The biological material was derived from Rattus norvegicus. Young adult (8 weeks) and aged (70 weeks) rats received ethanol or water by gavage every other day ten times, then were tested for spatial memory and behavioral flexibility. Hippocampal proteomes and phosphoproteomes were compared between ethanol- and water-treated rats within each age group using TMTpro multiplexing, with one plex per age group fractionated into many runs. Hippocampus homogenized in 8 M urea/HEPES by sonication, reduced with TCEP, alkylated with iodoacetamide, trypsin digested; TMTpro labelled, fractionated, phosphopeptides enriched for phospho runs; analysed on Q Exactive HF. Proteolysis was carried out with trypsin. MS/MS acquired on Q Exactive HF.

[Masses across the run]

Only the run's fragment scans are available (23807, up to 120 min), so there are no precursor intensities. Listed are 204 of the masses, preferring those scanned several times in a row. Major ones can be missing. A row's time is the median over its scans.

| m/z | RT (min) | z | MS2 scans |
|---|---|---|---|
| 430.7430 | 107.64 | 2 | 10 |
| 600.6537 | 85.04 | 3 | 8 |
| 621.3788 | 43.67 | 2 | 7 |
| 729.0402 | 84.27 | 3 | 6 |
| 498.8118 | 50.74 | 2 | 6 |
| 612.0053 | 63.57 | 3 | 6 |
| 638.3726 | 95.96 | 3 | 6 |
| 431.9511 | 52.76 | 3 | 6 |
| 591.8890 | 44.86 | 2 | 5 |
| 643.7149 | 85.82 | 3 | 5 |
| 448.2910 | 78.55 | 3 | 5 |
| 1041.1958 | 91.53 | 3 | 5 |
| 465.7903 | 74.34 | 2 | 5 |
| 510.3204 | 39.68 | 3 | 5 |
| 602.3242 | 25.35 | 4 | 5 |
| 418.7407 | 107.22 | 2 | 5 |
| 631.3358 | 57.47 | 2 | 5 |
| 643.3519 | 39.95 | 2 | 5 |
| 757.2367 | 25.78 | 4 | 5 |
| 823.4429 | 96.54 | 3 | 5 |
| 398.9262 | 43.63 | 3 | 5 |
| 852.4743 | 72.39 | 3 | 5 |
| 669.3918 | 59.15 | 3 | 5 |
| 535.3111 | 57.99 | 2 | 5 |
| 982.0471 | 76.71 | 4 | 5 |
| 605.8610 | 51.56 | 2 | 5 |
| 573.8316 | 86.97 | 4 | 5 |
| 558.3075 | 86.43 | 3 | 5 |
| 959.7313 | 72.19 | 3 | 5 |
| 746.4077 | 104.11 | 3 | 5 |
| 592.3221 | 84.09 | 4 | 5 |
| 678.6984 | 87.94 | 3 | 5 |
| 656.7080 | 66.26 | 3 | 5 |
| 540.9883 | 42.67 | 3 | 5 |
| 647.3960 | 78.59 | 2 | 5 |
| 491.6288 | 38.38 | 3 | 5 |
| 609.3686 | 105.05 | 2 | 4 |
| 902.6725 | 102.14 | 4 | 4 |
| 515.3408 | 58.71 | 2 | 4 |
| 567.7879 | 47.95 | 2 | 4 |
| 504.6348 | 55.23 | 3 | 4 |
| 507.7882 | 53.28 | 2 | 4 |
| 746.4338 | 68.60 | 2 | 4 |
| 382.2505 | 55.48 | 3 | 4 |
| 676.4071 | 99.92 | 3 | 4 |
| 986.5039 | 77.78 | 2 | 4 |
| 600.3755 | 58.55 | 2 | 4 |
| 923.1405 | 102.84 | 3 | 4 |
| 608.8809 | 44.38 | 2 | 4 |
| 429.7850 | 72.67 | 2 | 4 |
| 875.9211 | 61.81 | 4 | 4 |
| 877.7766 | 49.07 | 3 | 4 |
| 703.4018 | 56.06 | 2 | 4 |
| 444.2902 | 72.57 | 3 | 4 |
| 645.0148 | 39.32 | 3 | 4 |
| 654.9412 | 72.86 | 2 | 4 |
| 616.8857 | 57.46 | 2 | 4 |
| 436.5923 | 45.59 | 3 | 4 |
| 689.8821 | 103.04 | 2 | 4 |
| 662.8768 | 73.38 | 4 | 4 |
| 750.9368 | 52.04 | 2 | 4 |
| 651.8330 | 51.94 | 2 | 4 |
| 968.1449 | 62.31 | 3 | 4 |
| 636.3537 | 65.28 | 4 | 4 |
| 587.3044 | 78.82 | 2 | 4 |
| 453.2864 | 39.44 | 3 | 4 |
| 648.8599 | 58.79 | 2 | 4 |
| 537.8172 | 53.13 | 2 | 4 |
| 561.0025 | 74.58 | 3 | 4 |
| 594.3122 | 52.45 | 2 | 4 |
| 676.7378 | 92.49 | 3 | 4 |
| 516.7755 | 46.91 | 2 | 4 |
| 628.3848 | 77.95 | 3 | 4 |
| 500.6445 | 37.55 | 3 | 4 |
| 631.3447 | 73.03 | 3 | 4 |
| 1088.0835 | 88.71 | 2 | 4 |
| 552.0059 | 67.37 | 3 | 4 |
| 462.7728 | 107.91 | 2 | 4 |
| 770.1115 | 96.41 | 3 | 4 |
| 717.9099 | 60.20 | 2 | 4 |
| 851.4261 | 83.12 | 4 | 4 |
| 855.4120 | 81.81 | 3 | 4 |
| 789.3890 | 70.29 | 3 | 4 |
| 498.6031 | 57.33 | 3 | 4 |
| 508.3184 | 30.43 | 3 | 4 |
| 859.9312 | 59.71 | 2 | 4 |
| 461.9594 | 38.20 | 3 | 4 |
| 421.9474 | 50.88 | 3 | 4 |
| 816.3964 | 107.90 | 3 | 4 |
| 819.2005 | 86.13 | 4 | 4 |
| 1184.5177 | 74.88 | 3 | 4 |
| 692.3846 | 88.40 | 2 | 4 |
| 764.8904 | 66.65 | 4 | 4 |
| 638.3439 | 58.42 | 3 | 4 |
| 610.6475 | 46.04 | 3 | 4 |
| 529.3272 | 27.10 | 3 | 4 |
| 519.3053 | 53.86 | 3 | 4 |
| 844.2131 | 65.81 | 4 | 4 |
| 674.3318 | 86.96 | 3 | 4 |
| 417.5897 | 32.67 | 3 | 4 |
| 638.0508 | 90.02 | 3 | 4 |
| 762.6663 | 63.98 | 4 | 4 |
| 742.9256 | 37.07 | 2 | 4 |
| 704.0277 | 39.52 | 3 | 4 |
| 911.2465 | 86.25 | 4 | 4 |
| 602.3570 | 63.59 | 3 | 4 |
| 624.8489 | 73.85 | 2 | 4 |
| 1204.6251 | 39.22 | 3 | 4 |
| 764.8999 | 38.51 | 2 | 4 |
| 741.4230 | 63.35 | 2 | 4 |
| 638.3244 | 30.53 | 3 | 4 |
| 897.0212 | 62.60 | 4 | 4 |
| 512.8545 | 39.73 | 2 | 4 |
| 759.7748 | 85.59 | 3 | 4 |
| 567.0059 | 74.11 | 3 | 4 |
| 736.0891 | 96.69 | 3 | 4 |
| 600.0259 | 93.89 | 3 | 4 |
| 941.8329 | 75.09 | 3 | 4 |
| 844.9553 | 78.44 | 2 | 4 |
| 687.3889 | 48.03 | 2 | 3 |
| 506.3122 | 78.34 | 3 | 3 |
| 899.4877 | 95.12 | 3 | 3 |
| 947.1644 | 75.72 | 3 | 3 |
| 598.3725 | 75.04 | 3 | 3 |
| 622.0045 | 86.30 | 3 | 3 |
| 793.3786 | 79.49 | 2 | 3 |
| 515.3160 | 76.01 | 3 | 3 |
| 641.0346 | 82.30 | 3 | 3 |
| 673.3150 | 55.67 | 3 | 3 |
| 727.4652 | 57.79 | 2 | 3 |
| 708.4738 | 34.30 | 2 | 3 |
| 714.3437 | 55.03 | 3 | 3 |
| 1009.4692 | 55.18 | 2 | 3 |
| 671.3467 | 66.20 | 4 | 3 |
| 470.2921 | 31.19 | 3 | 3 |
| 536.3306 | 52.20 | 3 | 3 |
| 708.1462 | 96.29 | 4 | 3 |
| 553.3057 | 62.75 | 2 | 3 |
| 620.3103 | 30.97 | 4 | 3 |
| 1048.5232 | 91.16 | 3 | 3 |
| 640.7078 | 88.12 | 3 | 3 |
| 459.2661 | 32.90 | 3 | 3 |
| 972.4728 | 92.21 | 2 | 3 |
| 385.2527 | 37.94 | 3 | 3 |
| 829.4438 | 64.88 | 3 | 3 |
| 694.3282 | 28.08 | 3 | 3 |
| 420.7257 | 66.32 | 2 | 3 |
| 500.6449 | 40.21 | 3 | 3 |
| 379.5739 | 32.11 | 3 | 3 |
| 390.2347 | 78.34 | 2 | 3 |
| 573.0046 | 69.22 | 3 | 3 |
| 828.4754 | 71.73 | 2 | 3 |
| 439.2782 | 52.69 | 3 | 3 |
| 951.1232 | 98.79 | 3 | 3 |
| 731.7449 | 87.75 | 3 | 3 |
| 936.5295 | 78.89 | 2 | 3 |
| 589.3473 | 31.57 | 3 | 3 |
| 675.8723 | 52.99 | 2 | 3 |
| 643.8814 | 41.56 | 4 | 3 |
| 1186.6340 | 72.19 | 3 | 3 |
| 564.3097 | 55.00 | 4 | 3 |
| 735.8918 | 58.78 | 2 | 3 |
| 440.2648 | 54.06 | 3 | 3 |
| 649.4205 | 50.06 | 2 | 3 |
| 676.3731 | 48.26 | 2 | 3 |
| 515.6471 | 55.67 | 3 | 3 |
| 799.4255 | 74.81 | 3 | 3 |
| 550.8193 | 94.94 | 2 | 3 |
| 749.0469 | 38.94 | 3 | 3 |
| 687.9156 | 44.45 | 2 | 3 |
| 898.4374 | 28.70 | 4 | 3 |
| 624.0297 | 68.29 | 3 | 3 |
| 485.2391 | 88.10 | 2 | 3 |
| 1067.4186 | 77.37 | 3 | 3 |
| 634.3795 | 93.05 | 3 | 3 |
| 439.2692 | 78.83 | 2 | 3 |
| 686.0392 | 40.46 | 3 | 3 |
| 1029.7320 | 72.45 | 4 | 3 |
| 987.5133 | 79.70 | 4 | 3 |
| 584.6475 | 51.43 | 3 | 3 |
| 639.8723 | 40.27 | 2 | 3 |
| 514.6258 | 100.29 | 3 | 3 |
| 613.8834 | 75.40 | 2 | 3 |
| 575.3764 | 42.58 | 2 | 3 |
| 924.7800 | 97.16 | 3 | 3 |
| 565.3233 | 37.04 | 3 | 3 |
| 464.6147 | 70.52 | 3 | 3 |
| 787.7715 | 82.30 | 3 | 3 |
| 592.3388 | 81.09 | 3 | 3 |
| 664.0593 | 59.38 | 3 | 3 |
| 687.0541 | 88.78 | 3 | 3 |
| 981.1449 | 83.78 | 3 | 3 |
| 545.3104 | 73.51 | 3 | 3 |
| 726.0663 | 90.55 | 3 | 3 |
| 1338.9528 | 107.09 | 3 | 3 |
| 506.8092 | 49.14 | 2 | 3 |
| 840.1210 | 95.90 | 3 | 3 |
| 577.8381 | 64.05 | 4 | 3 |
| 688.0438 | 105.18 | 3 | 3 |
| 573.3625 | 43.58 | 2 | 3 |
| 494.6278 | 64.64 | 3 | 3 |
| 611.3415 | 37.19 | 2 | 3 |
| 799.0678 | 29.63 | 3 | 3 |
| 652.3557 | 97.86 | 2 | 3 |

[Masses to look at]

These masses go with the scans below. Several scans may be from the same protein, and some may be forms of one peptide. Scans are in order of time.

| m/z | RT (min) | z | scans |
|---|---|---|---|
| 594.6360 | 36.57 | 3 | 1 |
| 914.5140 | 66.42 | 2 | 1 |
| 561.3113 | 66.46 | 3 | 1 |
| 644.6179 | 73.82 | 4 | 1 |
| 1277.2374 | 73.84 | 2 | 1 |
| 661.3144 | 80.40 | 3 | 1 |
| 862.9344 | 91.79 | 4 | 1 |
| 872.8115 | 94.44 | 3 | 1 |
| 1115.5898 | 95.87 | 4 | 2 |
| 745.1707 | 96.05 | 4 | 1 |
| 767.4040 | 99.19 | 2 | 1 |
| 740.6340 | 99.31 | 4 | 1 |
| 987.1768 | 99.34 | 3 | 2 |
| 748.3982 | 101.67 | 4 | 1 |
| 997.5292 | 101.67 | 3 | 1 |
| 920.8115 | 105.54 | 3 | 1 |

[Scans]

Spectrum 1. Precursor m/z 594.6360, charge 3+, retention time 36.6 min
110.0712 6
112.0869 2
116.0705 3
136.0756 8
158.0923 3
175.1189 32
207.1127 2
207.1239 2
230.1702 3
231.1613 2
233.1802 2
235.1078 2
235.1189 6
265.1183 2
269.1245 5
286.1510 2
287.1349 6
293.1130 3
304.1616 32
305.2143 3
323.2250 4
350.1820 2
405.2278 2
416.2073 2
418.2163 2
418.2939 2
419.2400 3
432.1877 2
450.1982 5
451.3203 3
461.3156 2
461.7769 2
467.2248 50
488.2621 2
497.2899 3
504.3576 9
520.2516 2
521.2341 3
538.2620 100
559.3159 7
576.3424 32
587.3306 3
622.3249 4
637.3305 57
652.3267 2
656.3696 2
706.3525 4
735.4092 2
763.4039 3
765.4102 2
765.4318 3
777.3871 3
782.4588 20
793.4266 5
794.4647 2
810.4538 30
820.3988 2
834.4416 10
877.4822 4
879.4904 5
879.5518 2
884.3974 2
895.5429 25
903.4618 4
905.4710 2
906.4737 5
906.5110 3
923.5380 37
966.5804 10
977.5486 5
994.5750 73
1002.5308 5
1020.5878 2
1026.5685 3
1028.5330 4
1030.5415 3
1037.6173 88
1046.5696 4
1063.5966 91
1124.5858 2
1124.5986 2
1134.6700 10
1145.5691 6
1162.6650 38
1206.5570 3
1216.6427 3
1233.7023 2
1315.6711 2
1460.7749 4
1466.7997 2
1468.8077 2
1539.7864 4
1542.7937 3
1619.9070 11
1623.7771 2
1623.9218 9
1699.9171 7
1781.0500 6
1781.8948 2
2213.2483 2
Top candidate: [TMTpro]-RDPHLAC[Trioxidation]VAYER
Conf.: probable
Protein: Clathrin heavy chain 1 (Cltc, P11442)
Identified fragments:
175.1189,y1+
304.1616,y2+
467.2248,y3+
538.2620,y4+
637.3305,y5+
1206.5570,y10+
461.3156,b1+
231.1613,b1++
576.3424,b2+
810.4538,b4+
923.5380,b5+
994.5750,b6+
1145.5691,b7+
1315.6711,b9+
158.0923,y1-NH3+
286.1510,y2-H2O+
287.1349,y2-NH3+
450.1982,y3-NH3+
520.2516,y4-H2O+
521.2341,y4-NH3+
559.3159,b2-NH3+
656.3696,b3-NH3+
793.4266,b4-NH3+
906.5110,b5-NH3+
977.5486,b6-NH3+
782.4588,a4+
895.5429,a5+
966.5804,a6+
1781.8948,prec+
207.1127,int(AY-CO)
207.1239,int(PH-CO)
235.1078,int(AY)
235.1189,int(PH)
265.1183,int(YE-CO)
293.1130,int(YE)
419.2400,int(PHLA)
110.0712,immonium H
112.0869,immonium R-NH3
136.0756,immonium Y
305.2143,intact tag

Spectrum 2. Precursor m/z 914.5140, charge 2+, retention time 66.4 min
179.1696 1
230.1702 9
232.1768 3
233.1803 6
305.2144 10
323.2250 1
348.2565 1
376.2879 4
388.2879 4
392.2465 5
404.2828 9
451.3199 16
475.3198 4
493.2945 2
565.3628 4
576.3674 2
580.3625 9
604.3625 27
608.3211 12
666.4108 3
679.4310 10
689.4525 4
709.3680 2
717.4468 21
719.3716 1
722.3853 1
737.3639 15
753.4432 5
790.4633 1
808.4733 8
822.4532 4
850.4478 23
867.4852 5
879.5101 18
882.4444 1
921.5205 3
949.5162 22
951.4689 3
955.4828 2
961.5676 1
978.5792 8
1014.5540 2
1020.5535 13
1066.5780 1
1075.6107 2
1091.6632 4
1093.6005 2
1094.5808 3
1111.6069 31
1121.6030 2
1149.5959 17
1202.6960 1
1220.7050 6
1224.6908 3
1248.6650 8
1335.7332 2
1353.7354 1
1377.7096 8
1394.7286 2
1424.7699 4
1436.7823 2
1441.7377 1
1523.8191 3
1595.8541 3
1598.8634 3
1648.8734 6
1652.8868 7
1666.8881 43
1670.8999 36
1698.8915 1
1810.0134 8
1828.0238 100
Top candidate: [TMTpro]-STDELVAEVEK[TMTpro]
Conf.: secure
Protein: Clathrin heavy chain 1 (Cltc, P11442)
Identified fragments:
451.3199,y1+
580.3625,y2+
679.4310,y3+
808.4733,y4+
879.5101,y5+
978.5792,y6+
1091.6632,y7+
1220.7050,y8+
1335.7332,y9+
1436.7823,y10+
392.2465,b1+
493.2945,b2+
608.3211,b3+
737.3639,b4+
850.4478,b5+
949.5162,b6+
1020.5535,b7+
1149.5959,b8+
1248.6650,b9+
1377.7096,b10+
790.4633,y4-H2O+
1202.6960,y8-H2O+
709.3680,a4+
822.4532,a5+
921.5205,a6+
1121.6030,a8+
1828.0238,prec+
305.2144,intact tag

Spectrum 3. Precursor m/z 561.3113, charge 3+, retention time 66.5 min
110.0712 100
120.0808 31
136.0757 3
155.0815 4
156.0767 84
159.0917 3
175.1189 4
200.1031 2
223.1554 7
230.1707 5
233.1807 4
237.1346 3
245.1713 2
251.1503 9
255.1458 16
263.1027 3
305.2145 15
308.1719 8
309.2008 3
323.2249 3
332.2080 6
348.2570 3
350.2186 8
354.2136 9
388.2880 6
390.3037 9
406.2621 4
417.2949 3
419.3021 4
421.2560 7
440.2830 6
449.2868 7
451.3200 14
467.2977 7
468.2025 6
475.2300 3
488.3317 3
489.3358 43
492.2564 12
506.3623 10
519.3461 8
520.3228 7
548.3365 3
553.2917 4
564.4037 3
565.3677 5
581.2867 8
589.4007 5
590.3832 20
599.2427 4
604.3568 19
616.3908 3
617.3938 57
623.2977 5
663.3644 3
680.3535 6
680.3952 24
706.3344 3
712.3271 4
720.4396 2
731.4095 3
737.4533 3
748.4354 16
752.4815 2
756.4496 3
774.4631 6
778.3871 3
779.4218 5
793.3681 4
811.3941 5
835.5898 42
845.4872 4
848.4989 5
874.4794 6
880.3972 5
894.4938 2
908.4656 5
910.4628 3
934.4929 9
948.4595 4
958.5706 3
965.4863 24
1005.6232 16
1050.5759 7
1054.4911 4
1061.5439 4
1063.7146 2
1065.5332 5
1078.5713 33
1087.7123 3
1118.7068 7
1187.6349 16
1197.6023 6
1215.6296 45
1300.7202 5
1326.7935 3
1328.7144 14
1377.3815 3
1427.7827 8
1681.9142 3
Top candidate: [TMTpro]-LAQMC[Carbamidomethyl]GLHIVVH
Conf.: secure
Protein: Clathrin heavy chain 1 (Cltc, P11442)
Identified fragments:
156.0767,y1+
255.1458,y2+
354.2136,y3+
467.2977,y4+
604.3568,y5+
774.4631,y7+
934.4929,y8+
1065.5332,y9+
489.3358,b2+
617.3938,b3+
748.4354,b4+
908.4656,b5+
965.4863,b6+
1078.5713,b7+
1215.6296,b8+
1328.7144,b9+
1427.7827,b10+
237.1346,y2-H2O+
449.2868,y4-H2O+
731.4095,b4-NH3+
948.4595,b6-NH3+
1061.5439,b7-NH3+
390.3037,a1+
589.4007,a3+
720.4396,a4+
1050.5759,a7+
1187.6349,a8+
1300.7202,a9+
1681.9142,prec+
200.1031,int(AQ)
223.1554,int(LH-CO)
251.1503,int(LH)
308.1719,int(GLH)
350.2186,int(HIV)
421.2560,int(GLHI)
468.2025,int(C[Carbamidomethyl]GLH)
110.0712,immonium H
305.2145,intact tag

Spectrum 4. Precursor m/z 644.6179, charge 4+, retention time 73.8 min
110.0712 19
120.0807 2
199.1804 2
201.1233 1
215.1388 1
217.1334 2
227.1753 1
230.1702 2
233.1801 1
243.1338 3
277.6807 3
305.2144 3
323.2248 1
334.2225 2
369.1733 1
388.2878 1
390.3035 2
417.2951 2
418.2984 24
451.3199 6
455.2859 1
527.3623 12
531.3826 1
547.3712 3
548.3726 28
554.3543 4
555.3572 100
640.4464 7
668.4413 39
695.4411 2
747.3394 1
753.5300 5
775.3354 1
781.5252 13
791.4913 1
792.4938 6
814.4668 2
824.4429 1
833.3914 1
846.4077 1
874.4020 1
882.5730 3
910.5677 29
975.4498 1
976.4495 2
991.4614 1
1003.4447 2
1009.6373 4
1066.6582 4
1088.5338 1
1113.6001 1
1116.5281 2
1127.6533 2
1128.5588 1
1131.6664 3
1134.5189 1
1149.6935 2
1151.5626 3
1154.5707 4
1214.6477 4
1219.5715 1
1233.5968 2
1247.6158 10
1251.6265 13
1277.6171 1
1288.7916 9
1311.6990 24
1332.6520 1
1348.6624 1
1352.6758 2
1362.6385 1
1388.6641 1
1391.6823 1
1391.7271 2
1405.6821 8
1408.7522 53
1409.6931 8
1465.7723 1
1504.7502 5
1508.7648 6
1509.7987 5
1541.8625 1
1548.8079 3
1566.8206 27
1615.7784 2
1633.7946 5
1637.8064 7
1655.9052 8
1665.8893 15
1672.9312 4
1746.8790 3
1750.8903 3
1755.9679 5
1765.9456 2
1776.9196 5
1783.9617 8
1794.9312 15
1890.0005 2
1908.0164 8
Top candidate: no confident match

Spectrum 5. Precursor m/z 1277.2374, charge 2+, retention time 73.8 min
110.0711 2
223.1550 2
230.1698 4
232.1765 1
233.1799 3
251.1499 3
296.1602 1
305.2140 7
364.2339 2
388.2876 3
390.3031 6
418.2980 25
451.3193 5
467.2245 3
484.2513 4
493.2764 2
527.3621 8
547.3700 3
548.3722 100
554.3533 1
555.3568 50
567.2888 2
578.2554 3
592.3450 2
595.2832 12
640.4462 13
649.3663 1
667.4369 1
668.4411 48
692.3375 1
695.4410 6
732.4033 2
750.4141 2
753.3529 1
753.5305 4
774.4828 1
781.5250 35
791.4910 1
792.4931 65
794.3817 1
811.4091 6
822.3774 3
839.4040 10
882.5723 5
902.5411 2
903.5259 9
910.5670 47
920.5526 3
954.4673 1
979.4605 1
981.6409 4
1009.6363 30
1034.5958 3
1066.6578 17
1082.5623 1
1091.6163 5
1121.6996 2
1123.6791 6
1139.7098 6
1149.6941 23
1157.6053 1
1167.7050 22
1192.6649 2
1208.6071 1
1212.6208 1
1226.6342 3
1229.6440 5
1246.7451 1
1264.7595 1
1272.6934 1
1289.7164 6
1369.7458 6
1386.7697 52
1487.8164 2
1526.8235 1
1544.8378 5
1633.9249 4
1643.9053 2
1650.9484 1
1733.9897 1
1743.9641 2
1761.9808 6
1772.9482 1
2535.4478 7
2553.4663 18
Top candidate: [TMTpro]-LHIIEVGTPPTGNQPFPK[TMTpro]
Conf.: secure
Protein: Clathrin heavy chain 1 (Cltc, P11442)
Identified fragments:
451.3193,y1+
548.3722,y2+
695.4410,y3+
792.4931,y4+
920.5526,y5+
1034.5958,y6+
1091.6163,y7+
1192.6649,y8+
1289.7164,y9+
1386.7697,y10+
1487.8164,y11+
1544.8378,y12+
1643.9053,y13+
1772.9482,y14+
418.2980,b1+
555.3568,b2+
668.4411,b3+
781.5250,b4+
910.5670,b5+
1009.6363,b6+
1066.6578,b7+
1167.7050,b8+
1264.7595,b9+
1633.9249,b13+
1761.9808,b14+
774.4828,y4-H2O+
903.5259,y5-NH3+
1272.6934,y9-NH3+
1369.7458,y10-NH3+
1526.8235,y12-H2O+
1149.6941,b8-H2O+
1246.7451,b9-H2O+
1743.9641,b14-H2O+
390.3031,a1+
527.3621,a2+
640.4462,a3+
753.5305,a4+
882.5723,a5+
981.6409,a6+
1139.7098,a8+
1733.9897,a14+
2553.4663,prec+
223.1550,int(HI-CO)
251.1499,int(HI)
296.1602,int(TPP)
364.2339,int(HII)
467.2245,int(PPTGN)
493.2764,int(HIIE)
595.2832,int(PPTGNQ)
110.0711,immonium H
305.2140,intact tag

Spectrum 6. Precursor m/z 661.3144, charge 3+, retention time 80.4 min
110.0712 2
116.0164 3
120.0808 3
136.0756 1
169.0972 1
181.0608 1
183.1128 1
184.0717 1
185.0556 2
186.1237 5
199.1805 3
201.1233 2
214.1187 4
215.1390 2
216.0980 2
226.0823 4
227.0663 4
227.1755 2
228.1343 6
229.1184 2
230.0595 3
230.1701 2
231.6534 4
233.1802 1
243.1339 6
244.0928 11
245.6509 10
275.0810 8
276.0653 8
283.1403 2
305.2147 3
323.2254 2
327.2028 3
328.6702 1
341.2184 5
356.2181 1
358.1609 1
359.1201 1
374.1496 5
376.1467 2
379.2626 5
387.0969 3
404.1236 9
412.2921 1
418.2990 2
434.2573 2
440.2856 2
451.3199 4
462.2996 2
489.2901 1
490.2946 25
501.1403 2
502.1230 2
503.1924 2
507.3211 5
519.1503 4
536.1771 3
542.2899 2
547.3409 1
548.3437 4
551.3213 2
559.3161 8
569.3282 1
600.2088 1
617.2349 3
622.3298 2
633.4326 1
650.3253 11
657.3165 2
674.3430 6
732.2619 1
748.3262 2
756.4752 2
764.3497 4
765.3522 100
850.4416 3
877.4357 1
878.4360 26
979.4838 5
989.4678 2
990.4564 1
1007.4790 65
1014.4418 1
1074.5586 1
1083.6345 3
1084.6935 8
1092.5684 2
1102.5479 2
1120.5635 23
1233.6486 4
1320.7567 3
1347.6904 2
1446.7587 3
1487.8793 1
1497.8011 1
Top candidate: [TMTpro]-GQC[Carbamidomethyl]DLELINVC[Carbamidomethyl]NEN
Conf.: secure
Protein: Clathrin heavy chain 1 (Cltc, P11442)
Identified fragments:
376.1467,y3+
536.1771,y4+
490.2946,b2+
650.3253,b3+
765.3522,b4+
878.4360,b5+
1007.4790,b6+
1120.5635,b7+
1233.6486,b8+
1347.6904,b9+
1446.7587,b10+
244.0928,y2-H2O+
359.1201,y3-NH3+
519.1503,y4-NH3+
617.2349,y5-H2O+
732.2619,y6-NH3+
748.3262,b4-NH3+
989.4678,b6-H2O+
990.4564,b6-NH3+
1102.5479,b7-H2O+
462.2996,a2+
622.3298,a3+
850.4416,a5+
979.4838,a6+
1092.5684,a7+
186.1237,int(NV-CO)
199.1805,int(LI-CO)
201.1233,int(DL-CO)
214.1187,int(NV)
215.1390,int(LE-CO)
227.1755,int(LI)
228.1343,int(IN)
229.1184,int(DL)
243.1339,int(LE)
275.0810,int(C[Carbamidomethyl]N)
276.0653,int(C[Carbamidomethyl]D)
327.2028,int(INV)
341.2184,int(LIN)
356.2181,int(LEL)
358.1609,int(DLE)
374.1496,int(NVC[Carbamidomethyl])
404.1236,int(QC[Carbamidomethyl]D)
440.2856,int(LINV)
503.1924,int(VC[Carbamidomethyl]NE)
305.2147,intact tag

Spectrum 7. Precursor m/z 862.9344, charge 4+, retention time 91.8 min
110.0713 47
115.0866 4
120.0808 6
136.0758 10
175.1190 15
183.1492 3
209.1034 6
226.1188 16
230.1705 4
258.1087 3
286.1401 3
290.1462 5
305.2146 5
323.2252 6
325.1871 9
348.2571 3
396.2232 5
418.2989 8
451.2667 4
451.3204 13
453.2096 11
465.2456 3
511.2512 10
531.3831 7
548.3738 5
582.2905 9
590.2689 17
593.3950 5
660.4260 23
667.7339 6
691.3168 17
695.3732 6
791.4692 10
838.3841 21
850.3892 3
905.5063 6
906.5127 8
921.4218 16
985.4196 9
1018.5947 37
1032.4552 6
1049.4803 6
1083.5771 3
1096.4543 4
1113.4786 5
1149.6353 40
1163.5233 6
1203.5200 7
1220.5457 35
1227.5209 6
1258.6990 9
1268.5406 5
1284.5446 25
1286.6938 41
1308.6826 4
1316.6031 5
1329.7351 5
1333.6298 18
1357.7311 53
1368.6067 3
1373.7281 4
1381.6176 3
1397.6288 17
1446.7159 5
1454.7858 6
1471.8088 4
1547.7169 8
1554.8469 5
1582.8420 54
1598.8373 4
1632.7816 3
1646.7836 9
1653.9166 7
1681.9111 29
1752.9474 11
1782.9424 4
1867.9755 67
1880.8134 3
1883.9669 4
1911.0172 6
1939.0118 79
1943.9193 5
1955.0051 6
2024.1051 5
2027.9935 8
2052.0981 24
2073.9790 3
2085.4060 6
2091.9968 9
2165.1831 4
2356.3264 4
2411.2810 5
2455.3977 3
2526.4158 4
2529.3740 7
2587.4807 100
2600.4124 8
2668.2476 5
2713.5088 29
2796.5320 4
Top candidate: [TMTpro]-LLEMNLMHAPQVADAILGNQM[Oxidation]FTHYDR
Conf.: secure
Protein: Clathrin heavy chain 1 (Cltc, P11442)
Identified fragments:
175.1190,y1+
290.1462,y2+
453.2096,y3+
590.2689,y4+
691.3168,y5+
838.3841,y6+
985.4196,y7+
1113.4786,y8+
1227.5209,y9+
1284.5446,y10+
1397.6288,y11+
2091.9968,y18+
418.2989,b1+
531.3831,b2+
660.4260,b3+
791.4692,b4+
905.5063,b5+
1018.5947,b6+
1149.6353,b7+
1286.6938,b8+
1357.7311,b9+
1454.7858,b10+
1582.8420,b11+
1681.9111,b12+
1752.9474,b13+
1867.9755,b14+
1939.0118,b15+
2052.0981,b16+
2165.1831,b17+
921.4218,y7-CH4SO+
1049.4803,y8-CH4SO+
1096.4543,y8-NH3+
1163.5233,y9-CH4SO+
1220.5457,y10-CH4SO+
1333.6298,y11-CH4SO+
1446.7159,y12-CH4SO+
1632.7816,y14-CH4SO+
2027.9935,y18-CH4SO+
2073.9790,y18-H2O+
1258.6990,a8+
1329.7351,a9+
1554.8469,a11+
1653.9166,a12+
1911.0172,a15+
2024.1051,a16+
209.1034,int(HA)
226.1188,int(PQ)
258.1087,int(ADA)
286.1401,int(VAD)
325.1871,int(PQV)
396.2232,int(APQV)
511.2512,int(PQVAD)
582.2905,int(PQVADA)
110.0713,immonium H
120.0808,immonium F
136.0758,immonium Y
305.2146,intact tag

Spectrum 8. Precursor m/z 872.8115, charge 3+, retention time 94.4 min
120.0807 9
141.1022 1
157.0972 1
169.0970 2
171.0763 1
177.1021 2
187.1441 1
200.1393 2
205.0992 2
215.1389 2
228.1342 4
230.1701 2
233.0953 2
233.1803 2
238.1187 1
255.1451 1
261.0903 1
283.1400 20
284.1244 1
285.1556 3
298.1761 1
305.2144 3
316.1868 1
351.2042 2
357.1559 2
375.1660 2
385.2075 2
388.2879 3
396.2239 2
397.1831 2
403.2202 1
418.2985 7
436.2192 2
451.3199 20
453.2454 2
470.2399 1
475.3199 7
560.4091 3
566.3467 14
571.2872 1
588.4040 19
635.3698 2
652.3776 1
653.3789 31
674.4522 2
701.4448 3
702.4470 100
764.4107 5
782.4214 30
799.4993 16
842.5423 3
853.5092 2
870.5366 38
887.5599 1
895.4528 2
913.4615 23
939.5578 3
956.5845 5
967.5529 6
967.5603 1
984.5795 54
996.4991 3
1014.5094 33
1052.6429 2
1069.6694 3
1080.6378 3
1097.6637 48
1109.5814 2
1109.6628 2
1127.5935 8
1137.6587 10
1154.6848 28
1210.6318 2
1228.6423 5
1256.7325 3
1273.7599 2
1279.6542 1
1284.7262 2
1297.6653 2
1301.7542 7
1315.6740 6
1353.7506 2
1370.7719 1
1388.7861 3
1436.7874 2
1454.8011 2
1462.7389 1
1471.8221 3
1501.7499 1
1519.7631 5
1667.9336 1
Top candidate: [TMTpro]-LGINPANIGFSTLTMESDK[TMTpro]
Conf.: secure
Protein: Clathrin heavy chain 1 (Cltc, P11442)
Identified fragments:
451.3199,y1+
566.3467,y2+
653.3789,y3+
782.4214,y4+
913.4615,y5+
1014.5094,y6+
1127.5935,y7+
1228.6423,y8+
1315.6740,y9+
1462.7389,y10+
1519.7631,y11+
418.2985,b1+
475.3199,b2+
588.4040,b3+
702.4470,b4+
799.4993,b5+
870.5366,b6+
984.5795,b7+
1097.6637,b8+
1154.6848,b9+
1301.7542,b10+
1388.7861,b11+
635.3698,y3-H2O+
764.4107,y4-H2O+
895.4528,y5-H2O+
996.4991,y6-H2O+
1109.5814,y7-H2O+
1210.6318,y8-H2O+
1297.6653,y9-H2O+
1501.7499,y11-H2O+
853.5092,b6-NH3+
967.5529,b7-NH3+
1080.6378,b8-NH3+
1137.6587,b9-NH3+
1284.7262,b10-NH3+
1370.7719,b11-H2O+
1471.8221,b12-H2O+
560.4091,a3+
674.4522,a4+
842.5423,a6+
956.5845,a7+
1069.6694,a8+
1273.7599,a10+
141.1022,int(PA-CO)
169.0970,int(PA)
177.1021,int(GF-CO)
187.1441,int(TL-CO)
200.1393,int(IN-CO)
205.0992,int(GF)
215.1389,int(TL)
228.1342,int(IN)
233.0953,int(TM)
261.0903,int(ME)
283.1400,int(NPA)
285.1556,int(GIN)
298.1761,int(TLT-H2O)
316.1868,int(TLT)
396.2239,int(INPA)
397.1831,int(NPAN)
403.2202,int(STLT)
453.2454,int(PANIG)
120.0807,immonium F
305.2144,intact tag

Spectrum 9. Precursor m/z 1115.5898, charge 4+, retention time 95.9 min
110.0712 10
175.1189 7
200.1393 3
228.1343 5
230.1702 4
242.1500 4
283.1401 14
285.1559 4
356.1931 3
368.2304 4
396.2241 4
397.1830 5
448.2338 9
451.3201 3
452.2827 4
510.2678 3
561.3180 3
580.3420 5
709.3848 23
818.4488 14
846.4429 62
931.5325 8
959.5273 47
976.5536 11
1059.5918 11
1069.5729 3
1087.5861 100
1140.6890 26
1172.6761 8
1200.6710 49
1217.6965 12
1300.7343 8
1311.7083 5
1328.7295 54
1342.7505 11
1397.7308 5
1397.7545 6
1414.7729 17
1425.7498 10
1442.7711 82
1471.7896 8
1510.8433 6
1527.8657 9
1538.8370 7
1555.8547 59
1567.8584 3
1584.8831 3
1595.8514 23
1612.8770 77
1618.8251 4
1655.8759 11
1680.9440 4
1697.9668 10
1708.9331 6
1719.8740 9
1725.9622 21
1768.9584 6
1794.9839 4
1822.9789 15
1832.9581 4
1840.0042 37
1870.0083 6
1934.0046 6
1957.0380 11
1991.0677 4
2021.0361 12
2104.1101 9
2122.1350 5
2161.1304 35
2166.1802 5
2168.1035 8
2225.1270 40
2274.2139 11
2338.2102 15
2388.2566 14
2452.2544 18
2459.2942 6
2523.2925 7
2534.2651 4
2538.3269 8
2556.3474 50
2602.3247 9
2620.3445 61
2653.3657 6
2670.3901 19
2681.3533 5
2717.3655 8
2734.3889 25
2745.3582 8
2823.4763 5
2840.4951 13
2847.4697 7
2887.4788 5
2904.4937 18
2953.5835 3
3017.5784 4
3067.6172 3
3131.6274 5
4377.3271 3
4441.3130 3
Top candidate: [TMTpro]-FQEHLQLQNLGINPANIGFSTLTM[Oxidation]ESDK[TMTpro]FIC[Carbamidomethyl]IR
Conf.: secure
Protein: Clathrin heavy chain 1 (Cltc, P11442)
Identified fragments:
175.1189,y1+
448.2338,y3+
561.3180,y4+
1140.6890,y6+
1342.7505,y8+
1471.7896,y9+
1618.8251,y10+
1719.8740,y11+
1832.9581,y12+
1934.0046,y13+
2021.0361,y14+
2168.1035,y15+
2225.1270,y16+
2338.2102,y17+
2452.2544,y18+
2523.2925,y19+
2620.3445,y20+
2734.3889,y21+
2847.4697,y22+
2904.4937,y23+
3017.5784,y24+
3131.6274,y25+
452.2827,b1+
580.3420,b2+
709.3848,b3+
846.4429,b4+
959.5273,b5+
1087.5861,b6+
1200.6710,b7+
1328.7295,b8+
1442.7711,b9+
1555.8547,b10+
1612.8770,b11+
1725.9622,b12+
1840.0042,b13+
2122.1350,b16+
1655.8759,y11-CH4SO+
1768.9584,y12-CH4SO+
1870.0083,y13-CH4SO+
1957.0380,y14-CH4SO+
2161.1304,y16-CH4SO+
2388.2566,y18-CH4SO+
2459.2942,y19-CH4SO+
2556.3474,y20-CH4SO+
2602.3247,y20-H2O+
2670.3901,y21-CH4SO+
2717.3655,y21-NH3+
2840.4951,y23-CH4SO+
2887.4788,y23-NH3+
2953.5835,y24-CH4SO+
3067.6172,y25-CH4SO+
1069.5729,b6-H2O+
1311.7083,b8-NH3+
1425.7498,b9-NH3+
1538.8370,b10-NH3+
1595.8514,b11-NH3+
1708.9331,b12-NH3+
1822.9789,b13-NH3+
1991.0677,b15-NH3+
2104.1101,b16-H2O+
2274.2139,b18-H2O+
818.4488,a4+
931.5325,a5+
1059.5918,a6+
1172.6761,a7+
1300.7343,a8+
1414.7729,a9+
1527.8657,a10+
1584.8831,a11+
1697.9668,a12+
200.1393,int(NL-CO)
228.1343,int(NL)
242.1500,int(LQ)
283.1401,int(NPA)
285.1559,int(NLG)
356.1931,int(LQN)
396.2241,int(INPA)
397.1830,int(NPAN)
110.0712,immonium H

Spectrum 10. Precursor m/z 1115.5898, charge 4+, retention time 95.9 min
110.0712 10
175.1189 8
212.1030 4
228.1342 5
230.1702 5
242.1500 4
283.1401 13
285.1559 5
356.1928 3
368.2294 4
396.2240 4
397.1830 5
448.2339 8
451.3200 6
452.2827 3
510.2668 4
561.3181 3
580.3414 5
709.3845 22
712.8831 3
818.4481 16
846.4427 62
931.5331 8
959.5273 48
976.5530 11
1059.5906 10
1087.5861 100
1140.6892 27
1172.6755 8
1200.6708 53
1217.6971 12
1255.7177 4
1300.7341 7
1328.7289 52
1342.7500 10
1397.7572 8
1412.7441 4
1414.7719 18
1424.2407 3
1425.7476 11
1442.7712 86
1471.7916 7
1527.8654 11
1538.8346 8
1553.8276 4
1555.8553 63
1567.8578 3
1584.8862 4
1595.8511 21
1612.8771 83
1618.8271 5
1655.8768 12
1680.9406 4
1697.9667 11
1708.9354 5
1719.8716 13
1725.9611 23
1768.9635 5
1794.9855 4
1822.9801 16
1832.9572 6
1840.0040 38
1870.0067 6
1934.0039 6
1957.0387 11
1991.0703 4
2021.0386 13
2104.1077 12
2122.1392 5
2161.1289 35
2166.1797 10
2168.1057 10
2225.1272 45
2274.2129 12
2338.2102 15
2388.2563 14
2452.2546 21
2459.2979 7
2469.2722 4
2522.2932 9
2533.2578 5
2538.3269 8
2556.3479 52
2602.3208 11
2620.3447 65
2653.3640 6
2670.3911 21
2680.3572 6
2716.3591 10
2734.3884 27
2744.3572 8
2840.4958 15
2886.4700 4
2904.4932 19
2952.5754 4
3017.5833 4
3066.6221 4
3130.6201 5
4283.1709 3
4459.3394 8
The same precursor as scan 9 and at about the same time. Shared peaks include scan 9's y15+, y16+, y17+, y18+, y20+, y21+, y23+ and y24+.
Top candidate: [TMTpro]-FQEHLQLQNLGINPANIGFSTLTM[Oxidation]ESDK[TMTpro]FIC[Carbamidomethyl]IR
Conf.: secure
Protein: Clathrin heavy chain 1 (Cltc, P11442)
Identified fragments:
175.1189,y1+
448.2339,y3+
561.3181,y4+
1140.6892,y6+
1255.7177,y7+
1342.7500,y8+
1471.7916,y9+
1618.8271,y10+
1719.8716,y11+
1832.9572,y12+
1934.0039,y13+
2021.0386,y14+
2168.1057,y15+
2225.1272,y16+
2338.2102,y17+
2452.2546,y18+
2620.3447,y20+
2734.3884,y21+
1424.2407,y22++
2904.4932,y23+
3017.5833,y24+
452.2827,b1+
580.3414,b2+
709.3845,b3+
846.4427,b4+
959.5273,b5+
1087.5861,b6+
1200.6708,b7+
1328.7289,b8+
1442.7712,b9+
1555.8553,b10+
1612.8771,b11+
1725.9611,b12+
1840.0040,b13+
2122.1392,b16+
1655.8768,y11-CH4SO+
1768.9635,y12-CH4SO+
1870.0067,y13-CH4SO+
1957.0387,y14-CH4SO+
2104.1077,y15-CH4SO+
2161.1289,y16-CH4SO+
2388.2563,y18-CH4SO+
2459.2979,y19-CH4SO+
2556.3479,y20-CH4SO+
2602.3208,y20-H2O+
2670.3911,y21-CH4SO+
2716.3591,y21-H2O+
2840.4958,y23-CH4SO+
2886.4700,y23-H2O+
1425.7476,b9-NH3+
712.8831,b9-H2O++
1538.8346,b10-NH3+
1595.8511,b11-NH3+
1708.9354,b12-NH3+
1822.9801,b13-NH3+
1991.0703,b15-NH3+
2274.2129,b18-H2O+
1412.7441,b23-NH3++
818.4481,a4+
931.5331,a5+
1059.5906,a6+
1172.6755,a7+
1300.7341,a8+
1414.7719,a9+
1527.8654,a10+
1584.8862,a11+
1697.9667,a12+
4459.3394,prec+
212.1030,int(NP)
228.1342,int(NL)
242.1500,int(LQ)
283.1401,int(NPA)
285.1559,int(NLG)
356.1928,int(LQN)
396.2240,int(INPA)
397.1830,int(NPAN)
110.0712,immonium H

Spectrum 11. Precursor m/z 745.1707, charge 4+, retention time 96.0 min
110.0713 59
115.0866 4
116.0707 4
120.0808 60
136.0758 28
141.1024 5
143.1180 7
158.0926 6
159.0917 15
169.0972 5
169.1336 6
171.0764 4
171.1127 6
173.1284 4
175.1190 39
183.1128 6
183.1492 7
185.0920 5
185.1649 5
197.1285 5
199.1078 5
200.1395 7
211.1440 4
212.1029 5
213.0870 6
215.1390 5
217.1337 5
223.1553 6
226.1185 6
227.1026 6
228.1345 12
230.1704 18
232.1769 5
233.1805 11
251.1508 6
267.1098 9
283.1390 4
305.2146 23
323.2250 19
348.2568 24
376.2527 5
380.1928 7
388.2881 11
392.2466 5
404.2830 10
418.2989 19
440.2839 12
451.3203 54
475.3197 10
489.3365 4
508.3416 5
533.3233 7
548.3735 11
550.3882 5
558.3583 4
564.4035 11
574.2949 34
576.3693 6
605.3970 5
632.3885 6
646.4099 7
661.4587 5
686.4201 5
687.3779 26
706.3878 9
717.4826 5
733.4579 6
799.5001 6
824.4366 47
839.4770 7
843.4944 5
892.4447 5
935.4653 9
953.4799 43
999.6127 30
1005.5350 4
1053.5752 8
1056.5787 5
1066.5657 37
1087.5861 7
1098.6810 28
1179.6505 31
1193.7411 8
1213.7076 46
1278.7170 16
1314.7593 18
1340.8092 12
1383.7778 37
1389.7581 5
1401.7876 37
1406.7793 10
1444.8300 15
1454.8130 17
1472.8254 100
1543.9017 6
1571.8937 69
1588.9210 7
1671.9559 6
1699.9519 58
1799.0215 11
Top candidate: [TMTpro]-K[TMTpro]FDVN[Deamidated]TSAVQVLIEHIGNLDR
Conf.: secure
Protein: Clathrin heavy chain 1 (Cltc, P11442)
Identified fragments:
175.1190,y1+
574.2949,y5+
687.3779,y6+
824.4366,y7+
953.4799,y8+
1066.5657,y9+
1179.6505,y10+
1278.7170,y11+
1406.7793,y12+
999.6127,b3+
1098.6810,b4+
1213.7076,b5+
1314.7593,b6+
1401.7876,b7+
1472.8254,b8+
1571.8937,b9+
1699.9519,b10+
1799.0215,b11+
158.0926,y1-NH3+
935.4653,y8-H2O+
1389.7581,y12-NH3+
1383.7778,b7-H2O+
1454.8130,b8-H2O+
1444.8300,a8+
1543.9017,a9+
1671.9559,a10+
143.1180,int(AV-CO)
171.1127,int(AV)
200.1395,int(VQ-CO)
223.1553,int(HI-CO)
228.1345,int(VQ)
251.1508,int(HI)
267.1098,int(EH)
380.1928,int(IEH)
440.2839,int(VQVL)
110.0713,immonium H
120.0808,immonium F
305.2146,intact tag

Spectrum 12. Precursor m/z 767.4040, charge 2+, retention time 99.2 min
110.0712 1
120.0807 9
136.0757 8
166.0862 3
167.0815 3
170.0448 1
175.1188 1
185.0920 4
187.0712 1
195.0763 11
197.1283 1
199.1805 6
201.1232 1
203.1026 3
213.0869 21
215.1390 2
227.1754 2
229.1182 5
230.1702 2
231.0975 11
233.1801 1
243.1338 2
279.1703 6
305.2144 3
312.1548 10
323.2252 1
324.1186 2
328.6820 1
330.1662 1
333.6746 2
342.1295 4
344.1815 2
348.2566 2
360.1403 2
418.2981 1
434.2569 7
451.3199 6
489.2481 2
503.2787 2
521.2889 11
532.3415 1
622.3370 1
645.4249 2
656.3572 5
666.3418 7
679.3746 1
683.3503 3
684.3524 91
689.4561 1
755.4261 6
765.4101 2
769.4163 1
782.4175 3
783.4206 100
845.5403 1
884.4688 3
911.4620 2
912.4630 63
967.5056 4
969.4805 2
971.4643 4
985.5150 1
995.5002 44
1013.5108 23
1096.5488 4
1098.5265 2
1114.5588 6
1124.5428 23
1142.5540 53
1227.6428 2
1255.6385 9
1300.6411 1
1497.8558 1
Top candidate: [TMTpro]-ESYVETELIF
Conf.: secure
Protein: Clathrin heavy chain 1 (Cltc, P11442)
Identified fragments:
166.0862,y1+
279.1703,y2+
434.2569,b1+
521.2889,b2+
684.3524,b3+
783.4206,b4+
912.4630,b5+
1013.5108,b6+
1142.5540,b7+
1255.6385,b8+
503.2787,b2-H2O+
666.3418,b3-H2O+
765.4101,b4-H2O+
995.5002,b6-H2O+
1124.5428,b7-H2O+
656.3572,a3+
755.4261,a4+
884.4688,a5+
985.5150,a6+
1114.5588,a7+
1227.6428,a8+
199.1805,int(LI-CO)
201.1232,int(VE-CO)
203.1026,int(ET-CO)
213.0869,int(ET-H2O)
215.1390,int(EL-CO)
227.1754,int(LI)
229.1182,int(VE)
231.0975,int(ET)
243.1338,int(EL)
312.1548,int(VET-H2O)
330.1662,int(VET)
342.1295,int(ETE-H2O)
344.1815,int(TEL)
360.1403,int(ETE)
120.0807,immonium F
136.0757,immonium Y
305.2144,intact tag

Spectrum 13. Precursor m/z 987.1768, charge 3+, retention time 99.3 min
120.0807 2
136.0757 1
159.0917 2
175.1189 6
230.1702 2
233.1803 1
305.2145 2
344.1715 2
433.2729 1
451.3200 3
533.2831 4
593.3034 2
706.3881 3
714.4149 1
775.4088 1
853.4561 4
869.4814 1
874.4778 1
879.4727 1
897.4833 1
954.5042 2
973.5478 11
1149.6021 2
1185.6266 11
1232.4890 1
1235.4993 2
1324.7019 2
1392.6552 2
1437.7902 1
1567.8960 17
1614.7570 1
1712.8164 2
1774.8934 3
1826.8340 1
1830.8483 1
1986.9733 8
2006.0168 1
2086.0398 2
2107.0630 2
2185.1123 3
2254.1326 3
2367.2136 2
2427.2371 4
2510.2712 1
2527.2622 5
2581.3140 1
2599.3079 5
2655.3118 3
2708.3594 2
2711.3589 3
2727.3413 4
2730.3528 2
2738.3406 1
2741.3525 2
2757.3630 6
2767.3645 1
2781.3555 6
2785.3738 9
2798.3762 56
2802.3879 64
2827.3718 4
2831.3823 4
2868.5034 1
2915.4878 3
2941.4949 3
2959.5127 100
Top candidate: [TMTpro]-GAC[Carbamidomethyl]LFTC[Carbamidomethyl]YDLLRPDVVLETAWR
Conf.: secure
Protein: Clathrin heavy chain 1 (Cltc, P11442)
Identified fragments:
175.1189,y1+
533.2831,y4+
775.4088,y6+
874.4778,y7+
973.5478,y8+
1185.6266,y10+
1567.8960,y13+
2006.0168,y16+
2107.0630,y17+
2254.1326,y18+
2367.2136,y19+
2527.2622,y20+
433.2729,b2+
593.3034,b3+
706.3881,b4+
853.4561,b5+
954.5042,b6+
1774.8934,b12+
1986.9733,b14+
2086.0398,b15+
2185.1123,b16+
1149.6021,b17++
2427.2371,b18+
2599.3079,b20+
344.1715,y2-NH3+
1324.7019,y11-NH3+
1437.7902,y12-NH3+
2510.2712,b19-H2O+
2581.3140,b20-H2O+
2959.5127,prec+
120.0807,immonium F
136.0757,immonium Y
159.0917,immonium W
305.2145,intact tag

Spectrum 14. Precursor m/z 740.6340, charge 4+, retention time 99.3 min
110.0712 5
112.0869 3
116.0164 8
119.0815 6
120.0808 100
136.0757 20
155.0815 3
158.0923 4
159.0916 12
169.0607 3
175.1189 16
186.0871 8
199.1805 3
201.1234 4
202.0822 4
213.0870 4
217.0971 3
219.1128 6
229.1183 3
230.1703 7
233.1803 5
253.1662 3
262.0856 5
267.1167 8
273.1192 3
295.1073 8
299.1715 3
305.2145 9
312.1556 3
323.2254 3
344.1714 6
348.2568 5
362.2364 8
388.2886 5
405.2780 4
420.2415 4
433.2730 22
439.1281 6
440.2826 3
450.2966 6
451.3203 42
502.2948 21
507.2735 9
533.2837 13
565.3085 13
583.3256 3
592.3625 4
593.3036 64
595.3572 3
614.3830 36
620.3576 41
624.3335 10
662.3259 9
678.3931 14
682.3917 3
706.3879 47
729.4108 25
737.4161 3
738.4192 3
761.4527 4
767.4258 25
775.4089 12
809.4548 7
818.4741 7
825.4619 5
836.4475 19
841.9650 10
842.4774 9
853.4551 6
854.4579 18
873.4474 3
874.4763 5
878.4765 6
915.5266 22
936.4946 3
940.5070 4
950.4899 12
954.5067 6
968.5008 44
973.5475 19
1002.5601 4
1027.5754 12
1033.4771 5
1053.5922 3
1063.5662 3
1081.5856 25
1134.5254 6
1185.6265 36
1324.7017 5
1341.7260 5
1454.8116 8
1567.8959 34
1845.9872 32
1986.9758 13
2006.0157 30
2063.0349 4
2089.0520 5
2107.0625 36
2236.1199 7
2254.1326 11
The same neutral mass as scan 13, at another charge and at about the same time. Shared peaks include that scan's y6+, y7+, y8+, y10+, y13+, y16+, y17+ and y18+.
Top candidate: [TMTpro]-GAC[Carbamidomethyl]LFTC[Carbamidomethyl]YDLLRPDVVLETAWR
Conf.: secure
Protein: Clathrin heavy chain 1 (Cltc, P11442)
Identified fragments:
175.1189,y1+
533.2837,y4+
662.3259,y5+
775.4089,y6+
874.4763,y7+
973.5475,y8+
1185.6265,y10+
1341.7260,y11+
1454.8116,y12+
1567.8959,y13+
841.9650,y14++
1845.9872,y15+
2006.0157,y16+
2107.0625,y17+
2254.1326,y18+
362.2364,b1+
433.2730,b2+
593.3036,b3+
706.3879,b4+
853.4551,b5+
954.5067,b6+
1986.9758,b14+
158.0923,y1-NH3+
344.1714,y2-NH3+
1324.7017,y11-NH3+
2089.0520,y17-H2O+
2236.1199,y18-H2O+
405.2780,a2+
565.3085,a3+
678.3931,a4+
825.4619,a5+
201.1234,int(DL-CO)
213.0870,int(PD)
229.1183,int(DL)
262.0856,int(TC[Carbamidomethyl])
312.1556,int(PDV)
439.1281,int(C[Carbamidomethyl]YD)
112.0869,immonium R-NH3
120.0808,immonium F
136.0757,immonium Y
159.0916,immonium W
305.2145,intact tag

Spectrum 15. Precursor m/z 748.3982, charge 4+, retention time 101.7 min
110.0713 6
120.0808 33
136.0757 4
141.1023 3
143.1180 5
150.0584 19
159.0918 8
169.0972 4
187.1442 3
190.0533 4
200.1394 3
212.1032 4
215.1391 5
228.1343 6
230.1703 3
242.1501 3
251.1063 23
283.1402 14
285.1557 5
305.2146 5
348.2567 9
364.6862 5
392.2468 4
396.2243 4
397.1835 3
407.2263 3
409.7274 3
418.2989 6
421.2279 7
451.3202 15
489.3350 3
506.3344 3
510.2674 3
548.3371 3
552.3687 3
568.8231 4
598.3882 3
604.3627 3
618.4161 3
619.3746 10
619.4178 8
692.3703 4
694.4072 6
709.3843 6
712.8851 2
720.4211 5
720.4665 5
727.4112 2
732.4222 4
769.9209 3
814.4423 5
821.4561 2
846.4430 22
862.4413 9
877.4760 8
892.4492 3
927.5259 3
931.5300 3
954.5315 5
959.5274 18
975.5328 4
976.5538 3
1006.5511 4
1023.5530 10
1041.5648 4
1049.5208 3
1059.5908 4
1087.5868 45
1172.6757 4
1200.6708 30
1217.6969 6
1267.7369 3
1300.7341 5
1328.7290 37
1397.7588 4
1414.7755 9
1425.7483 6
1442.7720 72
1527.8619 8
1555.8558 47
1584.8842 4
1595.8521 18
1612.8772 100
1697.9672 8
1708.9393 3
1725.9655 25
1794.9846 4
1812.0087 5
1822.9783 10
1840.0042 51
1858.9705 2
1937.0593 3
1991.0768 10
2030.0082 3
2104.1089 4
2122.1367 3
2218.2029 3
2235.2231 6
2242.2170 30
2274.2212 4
Relative to scan 9, this peptide measures about 1468.77 Da lighter. Recurring here: that scan's b7+, b8+, b9+, b10+, b11+, b12+, b13+ and b16+. Moved by the same mass: that scan's y10+ to 150.0584 (y1+ here), y11+ to 251.1063 (y2+ here).
Top candidate: [TMTpro]-FQEHLQLQNLGINPANIGFSTLTM
Conf.: secure
Protein: Clathrin heavy chain 1 (Cltc, P11442)
Identified fragments:
150.0584,y1+
251.1063,y2+
709.3843,b3+
846.4430,b4+
959.5274,b5+
1087.5868,b6+
1200.6708,b7+
1328.7290,b8+
1442.7720,b9+
1555.8558,b10+
1612.8772,b11+
1725.9655,b12+
1840.0042,b13+
1937.0593,b14+
2122.1367,b16+
2235.2231,b17+
1425.7483,b9-NH3+
712.8851,b9-H2O++
769.9209,b10-NH3++
1595.8521,b11-NH3+
1708.9393,b12-NH3+
1822.9783,b13-NH3+
1991.0768,b15-NH3+
2104.1089,b16-H2O+
2218.2029,b17-NH3+
2274.2212,b18-H2O+
931.5300,a5+
1059.5908,a6+
1172.6757,a7+
1300.7341,a8+
1414.7755,a9+
1527.8619,a10+
1584.8842,a11+
1697.9672,a12+
1812.0087,a13+
141.1023,int(PA-CO)
169.0972,int(PA)
187.1442,int(TL-CO)
200.1394,int(NL-CO)
212.1032,int(NP)
215.1391,int(TL)
228.1343,int(NL)
242.1501,int(LQ)
283.1402,int(NPA)
285.1557,int(NLG)
396.2243,int(INPA)
397.1835,int(NPAN)
110.0713,immonium H
120.0808,immonium F
305.2146,intact tag

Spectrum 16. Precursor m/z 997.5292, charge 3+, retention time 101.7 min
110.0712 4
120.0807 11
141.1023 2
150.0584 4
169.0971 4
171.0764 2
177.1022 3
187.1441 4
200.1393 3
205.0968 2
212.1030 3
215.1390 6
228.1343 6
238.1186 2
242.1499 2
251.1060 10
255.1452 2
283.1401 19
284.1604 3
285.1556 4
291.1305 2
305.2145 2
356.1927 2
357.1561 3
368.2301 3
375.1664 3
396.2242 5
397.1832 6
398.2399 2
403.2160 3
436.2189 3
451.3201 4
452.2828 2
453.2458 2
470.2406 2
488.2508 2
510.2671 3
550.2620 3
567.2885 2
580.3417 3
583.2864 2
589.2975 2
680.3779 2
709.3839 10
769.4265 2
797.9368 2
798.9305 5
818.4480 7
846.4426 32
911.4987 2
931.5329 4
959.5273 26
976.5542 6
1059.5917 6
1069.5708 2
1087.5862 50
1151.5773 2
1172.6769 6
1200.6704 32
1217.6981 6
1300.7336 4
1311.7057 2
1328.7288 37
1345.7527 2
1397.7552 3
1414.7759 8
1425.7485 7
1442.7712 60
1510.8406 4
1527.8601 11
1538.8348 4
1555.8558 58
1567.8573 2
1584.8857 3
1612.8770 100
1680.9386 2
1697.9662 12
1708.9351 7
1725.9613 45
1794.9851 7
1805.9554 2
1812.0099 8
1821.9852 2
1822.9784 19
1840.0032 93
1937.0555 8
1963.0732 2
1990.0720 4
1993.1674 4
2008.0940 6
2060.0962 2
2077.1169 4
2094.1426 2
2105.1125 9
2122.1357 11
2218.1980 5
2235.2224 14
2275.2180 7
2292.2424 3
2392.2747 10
Same neutral mass as scan 15, in a different charge state and at about the same time. Recurring here: that scan's b11+, b12+, b13+, b14+, b16+, b17+, y1+ and y2+.
Top candidate: [TMTpro]-FQEHLQLQNLGINPANIGFSTLTM
Conf.: secure
Protein: Clathrin heavy chain 1 (Cltc, P11442)
Identified fragments:
150.0584,y1+
251.1060,y2+
1151.5773,y11+
452.2828,b1+
580.3417,b2+
709.3839,b3+
846.4426,b4+
959.5273,b5+
1087.5862,b6+
1200.6704,b7+
1328.7288,b8+
1442.7712,b9+
1555.8558,b10+
1612.8770,b11+
1725.9613,b12+
1840.0032,b13+
1937.0555,b14+
2008.0940,b15+
2122.1357,b16+
2235.2224,b17+
2292.2424,b18+
1069.5708,b6-H2O+
1311.7057,b8-NH3+
1425.7485,b9-NH3+
1538.8348,b10-NH3+
769.4265,b10-H2O++
797.9368,b11-H2O++
1708.9351,b12-NH3+
1821.9852,b13-H2O+
1822.9784,b13-NH3+
911.4987,b13-H2O++
1990.0720,b15-H2O+
2105.1125,b16-NH3+
2218.1980,b17-NH3+
2275.2180,b18-NH3+
818.4480,a4+
931.5329,a5+
1059.5917,a6+
1172.6769,a7+
1300.7336,a8+
1414.7759,a9+
1527.8601,a10+
1584.8857,a11+
1697.9662,a12+
1812.0099,a13+
2094.1426,a16+
141.1023,int(PA-CO)
169.0971,int(PA)
177.1022,int(GF-CO)
187.1441,int(TL-CO)
200.1393,int(NL-CO)
205.0968,int(GF)
212.1030,int(NP)
215.1390,int(TL)
228.1343,int(NL)
242.1499,int(LQ)
283.1401,int(NPA)
285.1556,int(NLG)
356.1927,int(LQN)
396.2242,int(INPA)
397.1832,int(NPAN)
398.2399,int(NLGI)
403.2160,int(STLT)
453.2458,int(PANIG)
110.0712,immonium H
120.0807,immonium F
305.2145,intact tag

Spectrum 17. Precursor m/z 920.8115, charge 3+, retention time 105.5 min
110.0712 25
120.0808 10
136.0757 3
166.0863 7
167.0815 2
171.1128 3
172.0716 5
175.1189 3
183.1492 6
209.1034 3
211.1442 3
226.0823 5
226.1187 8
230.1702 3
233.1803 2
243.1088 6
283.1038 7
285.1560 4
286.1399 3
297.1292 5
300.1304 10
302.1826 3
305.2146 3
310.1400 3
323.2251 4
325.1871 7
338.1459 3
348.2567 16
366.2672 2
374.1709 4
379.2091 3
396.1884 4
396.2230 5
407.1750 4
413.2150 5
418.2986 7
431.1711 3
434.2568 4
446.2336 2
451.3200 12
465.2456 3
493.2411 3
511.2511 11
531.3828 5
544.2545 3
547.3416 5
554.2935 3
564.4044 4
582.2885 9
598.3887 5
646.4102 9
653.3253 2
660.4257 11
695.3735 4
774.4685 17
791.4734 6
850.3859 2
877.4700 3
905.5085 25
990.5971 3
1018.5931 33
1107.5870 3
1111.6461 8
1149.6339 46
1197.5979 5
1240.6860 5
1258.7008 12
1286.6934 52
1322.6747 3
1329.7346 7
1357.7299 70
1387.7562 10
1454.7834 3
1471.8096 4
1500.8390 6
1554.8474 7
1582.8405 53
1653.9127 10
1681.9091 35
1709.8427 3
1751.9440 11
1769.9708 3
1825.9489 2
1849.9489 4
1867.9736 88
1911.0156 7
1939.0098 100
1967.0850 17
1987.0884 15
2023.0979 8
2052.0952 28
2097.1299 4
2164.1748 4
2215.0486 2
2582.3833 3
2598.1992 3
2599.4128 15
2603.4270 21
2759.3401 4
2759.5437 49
Relative to scan 7, this peptide measures about 688.30 Da lighter. The peaks in common include scan 7's b8+, b9+, b10+, b11+, b12+, b14+, b15+ and b16+. Shifted by that mass: scan 7's y7+ to 297.1292 (y2+ here).
Top candidate: [TMTpro]-LLEMNLMHAPQVADAILGNQMF
Conf.: secure
Protein: Clathrin heavy chain 1 (Cltc, P11442)
Identified fragments:
166.0863,y1+
297.1292,y2+
418.2986,b1+
531.3828,b2+
660.4257,b3+
791.4734,b4+
905.5085,b5+
1018.5931,b6+
1149.6339,b7+
1286.6934,b8+
1357.7299,b9+
1454.7834,b10+
1582.8405,b11+
1681.9091,b12+
1867.9736,b14+
1939.0098,b15+
2052.0952,b16+
407.1750,y3-H2O+
1849.9489,b14-H2O+
990.5971,a6+
1258.7008,a8+
1329.7346,a9+
1554.8474,a11+
1653.9127,a12+
1911.0156,a15+
171.1128,int(VA)
172.0716,int(GN)
209.1034,int(HA)
226.1187,int(PQ)
243.1088,int(NQ)
285.1560,int(LGN)
286.1399,int(VAD)
300.1304,int(GNQ)
325.1871,int(PQV)
396.2230,int(APQV)
413.2150,int(LGNQ)
431.1711,int(GNQM)
511.2511,int(PQVAD)
582.2885,int(PQVADA)
110.0712,immonium H
120.0808,immonium F
305.2146,intact tag

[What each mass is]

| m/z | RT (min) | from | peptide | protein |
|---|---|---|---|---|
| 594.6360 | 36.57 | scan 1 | [TMTpro]-RDPHLAC[Trioxidation]VAYER | Cltc |
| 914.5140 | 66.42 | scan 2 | [TMTpro]-STDELVAEVEK[TMTpro] | Cltc |
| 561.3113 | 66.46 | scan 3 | [TMTpro]-LAQMC[Carbamidomethyl]GLHIVVH | Cltc |
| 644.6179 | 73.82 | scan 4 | unknown | - |
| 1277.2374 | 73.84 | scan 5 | [TMTpro]-LHIIEVGTPPTGNQPFPK[TMTpro] | Cltc |
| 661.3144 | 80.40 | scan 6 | [TMTpro]-GQC[Carbamidomethyl]DLELINVC[Carbamidomethyl]NEN | Cltc |
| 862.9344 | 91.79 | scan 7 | [TMTpro]-LLEMNLMHAPQVADAILGNQM[Oxidation]FTHYDR | Cltc |
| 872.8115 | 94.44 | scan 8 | [TMTpro]-LGINPANIGFSTLTMESDK[TMTpro] | Cltc |
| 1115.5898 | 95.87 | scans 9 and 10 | [TMTpro]-FQEHLQLQNLGINPANIGFSTLTM[Oxidation]ESDK[TMTpro]FIC[Carbamidomethyl]IR | Cltc |
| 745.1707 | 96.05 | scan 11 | [TMTpro]-K[TMTpro]FDVN[Deamidated]TSAVQVLIEHIGNLDR | Cltc |
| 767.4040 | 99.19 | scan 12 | [TMTpro]-ESYVETELIF | Cltc |
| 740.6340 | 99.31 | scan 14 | [TMTpro]-GAC[Carbamidomethyl]LFTC[Carbamidomethyl]YDLLRPDVVLETAWR | Cltc |
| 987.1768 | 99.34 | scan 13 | [TMTpro]-GAC[Carbamidomethyl]LFTC[Carbamidomethyl]YDLLRPDVVLETAWR | Cltc |
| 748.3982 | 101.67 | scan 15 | [TMTpro]-FQEHLQLQNLGINPANIGFSTLTM | Cltc |
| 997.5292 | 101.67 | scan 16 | [TMTpro]-FQEHLQLQNLGINPANIGFSTLTM | Cltc |
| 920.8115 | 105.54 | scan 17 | [TMTpro]-LLEMNLMHAPQVADAILGNQMF | Cltc |

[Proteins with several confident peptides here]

- Scans 1, 2, 3, 5, 6, 7, 8, 9, 10, 11, 12, 13, 14, 15, 16 and 17: 13 peptides of Clathrin heavy chain 1 (Cltc, P11442). These scans cover residues 9-41, 228-245, 584-610, 841-851, 912-937, 1074-1094, 1166-1175, 1268-1279 and 1567-1588 of its 1675 residues.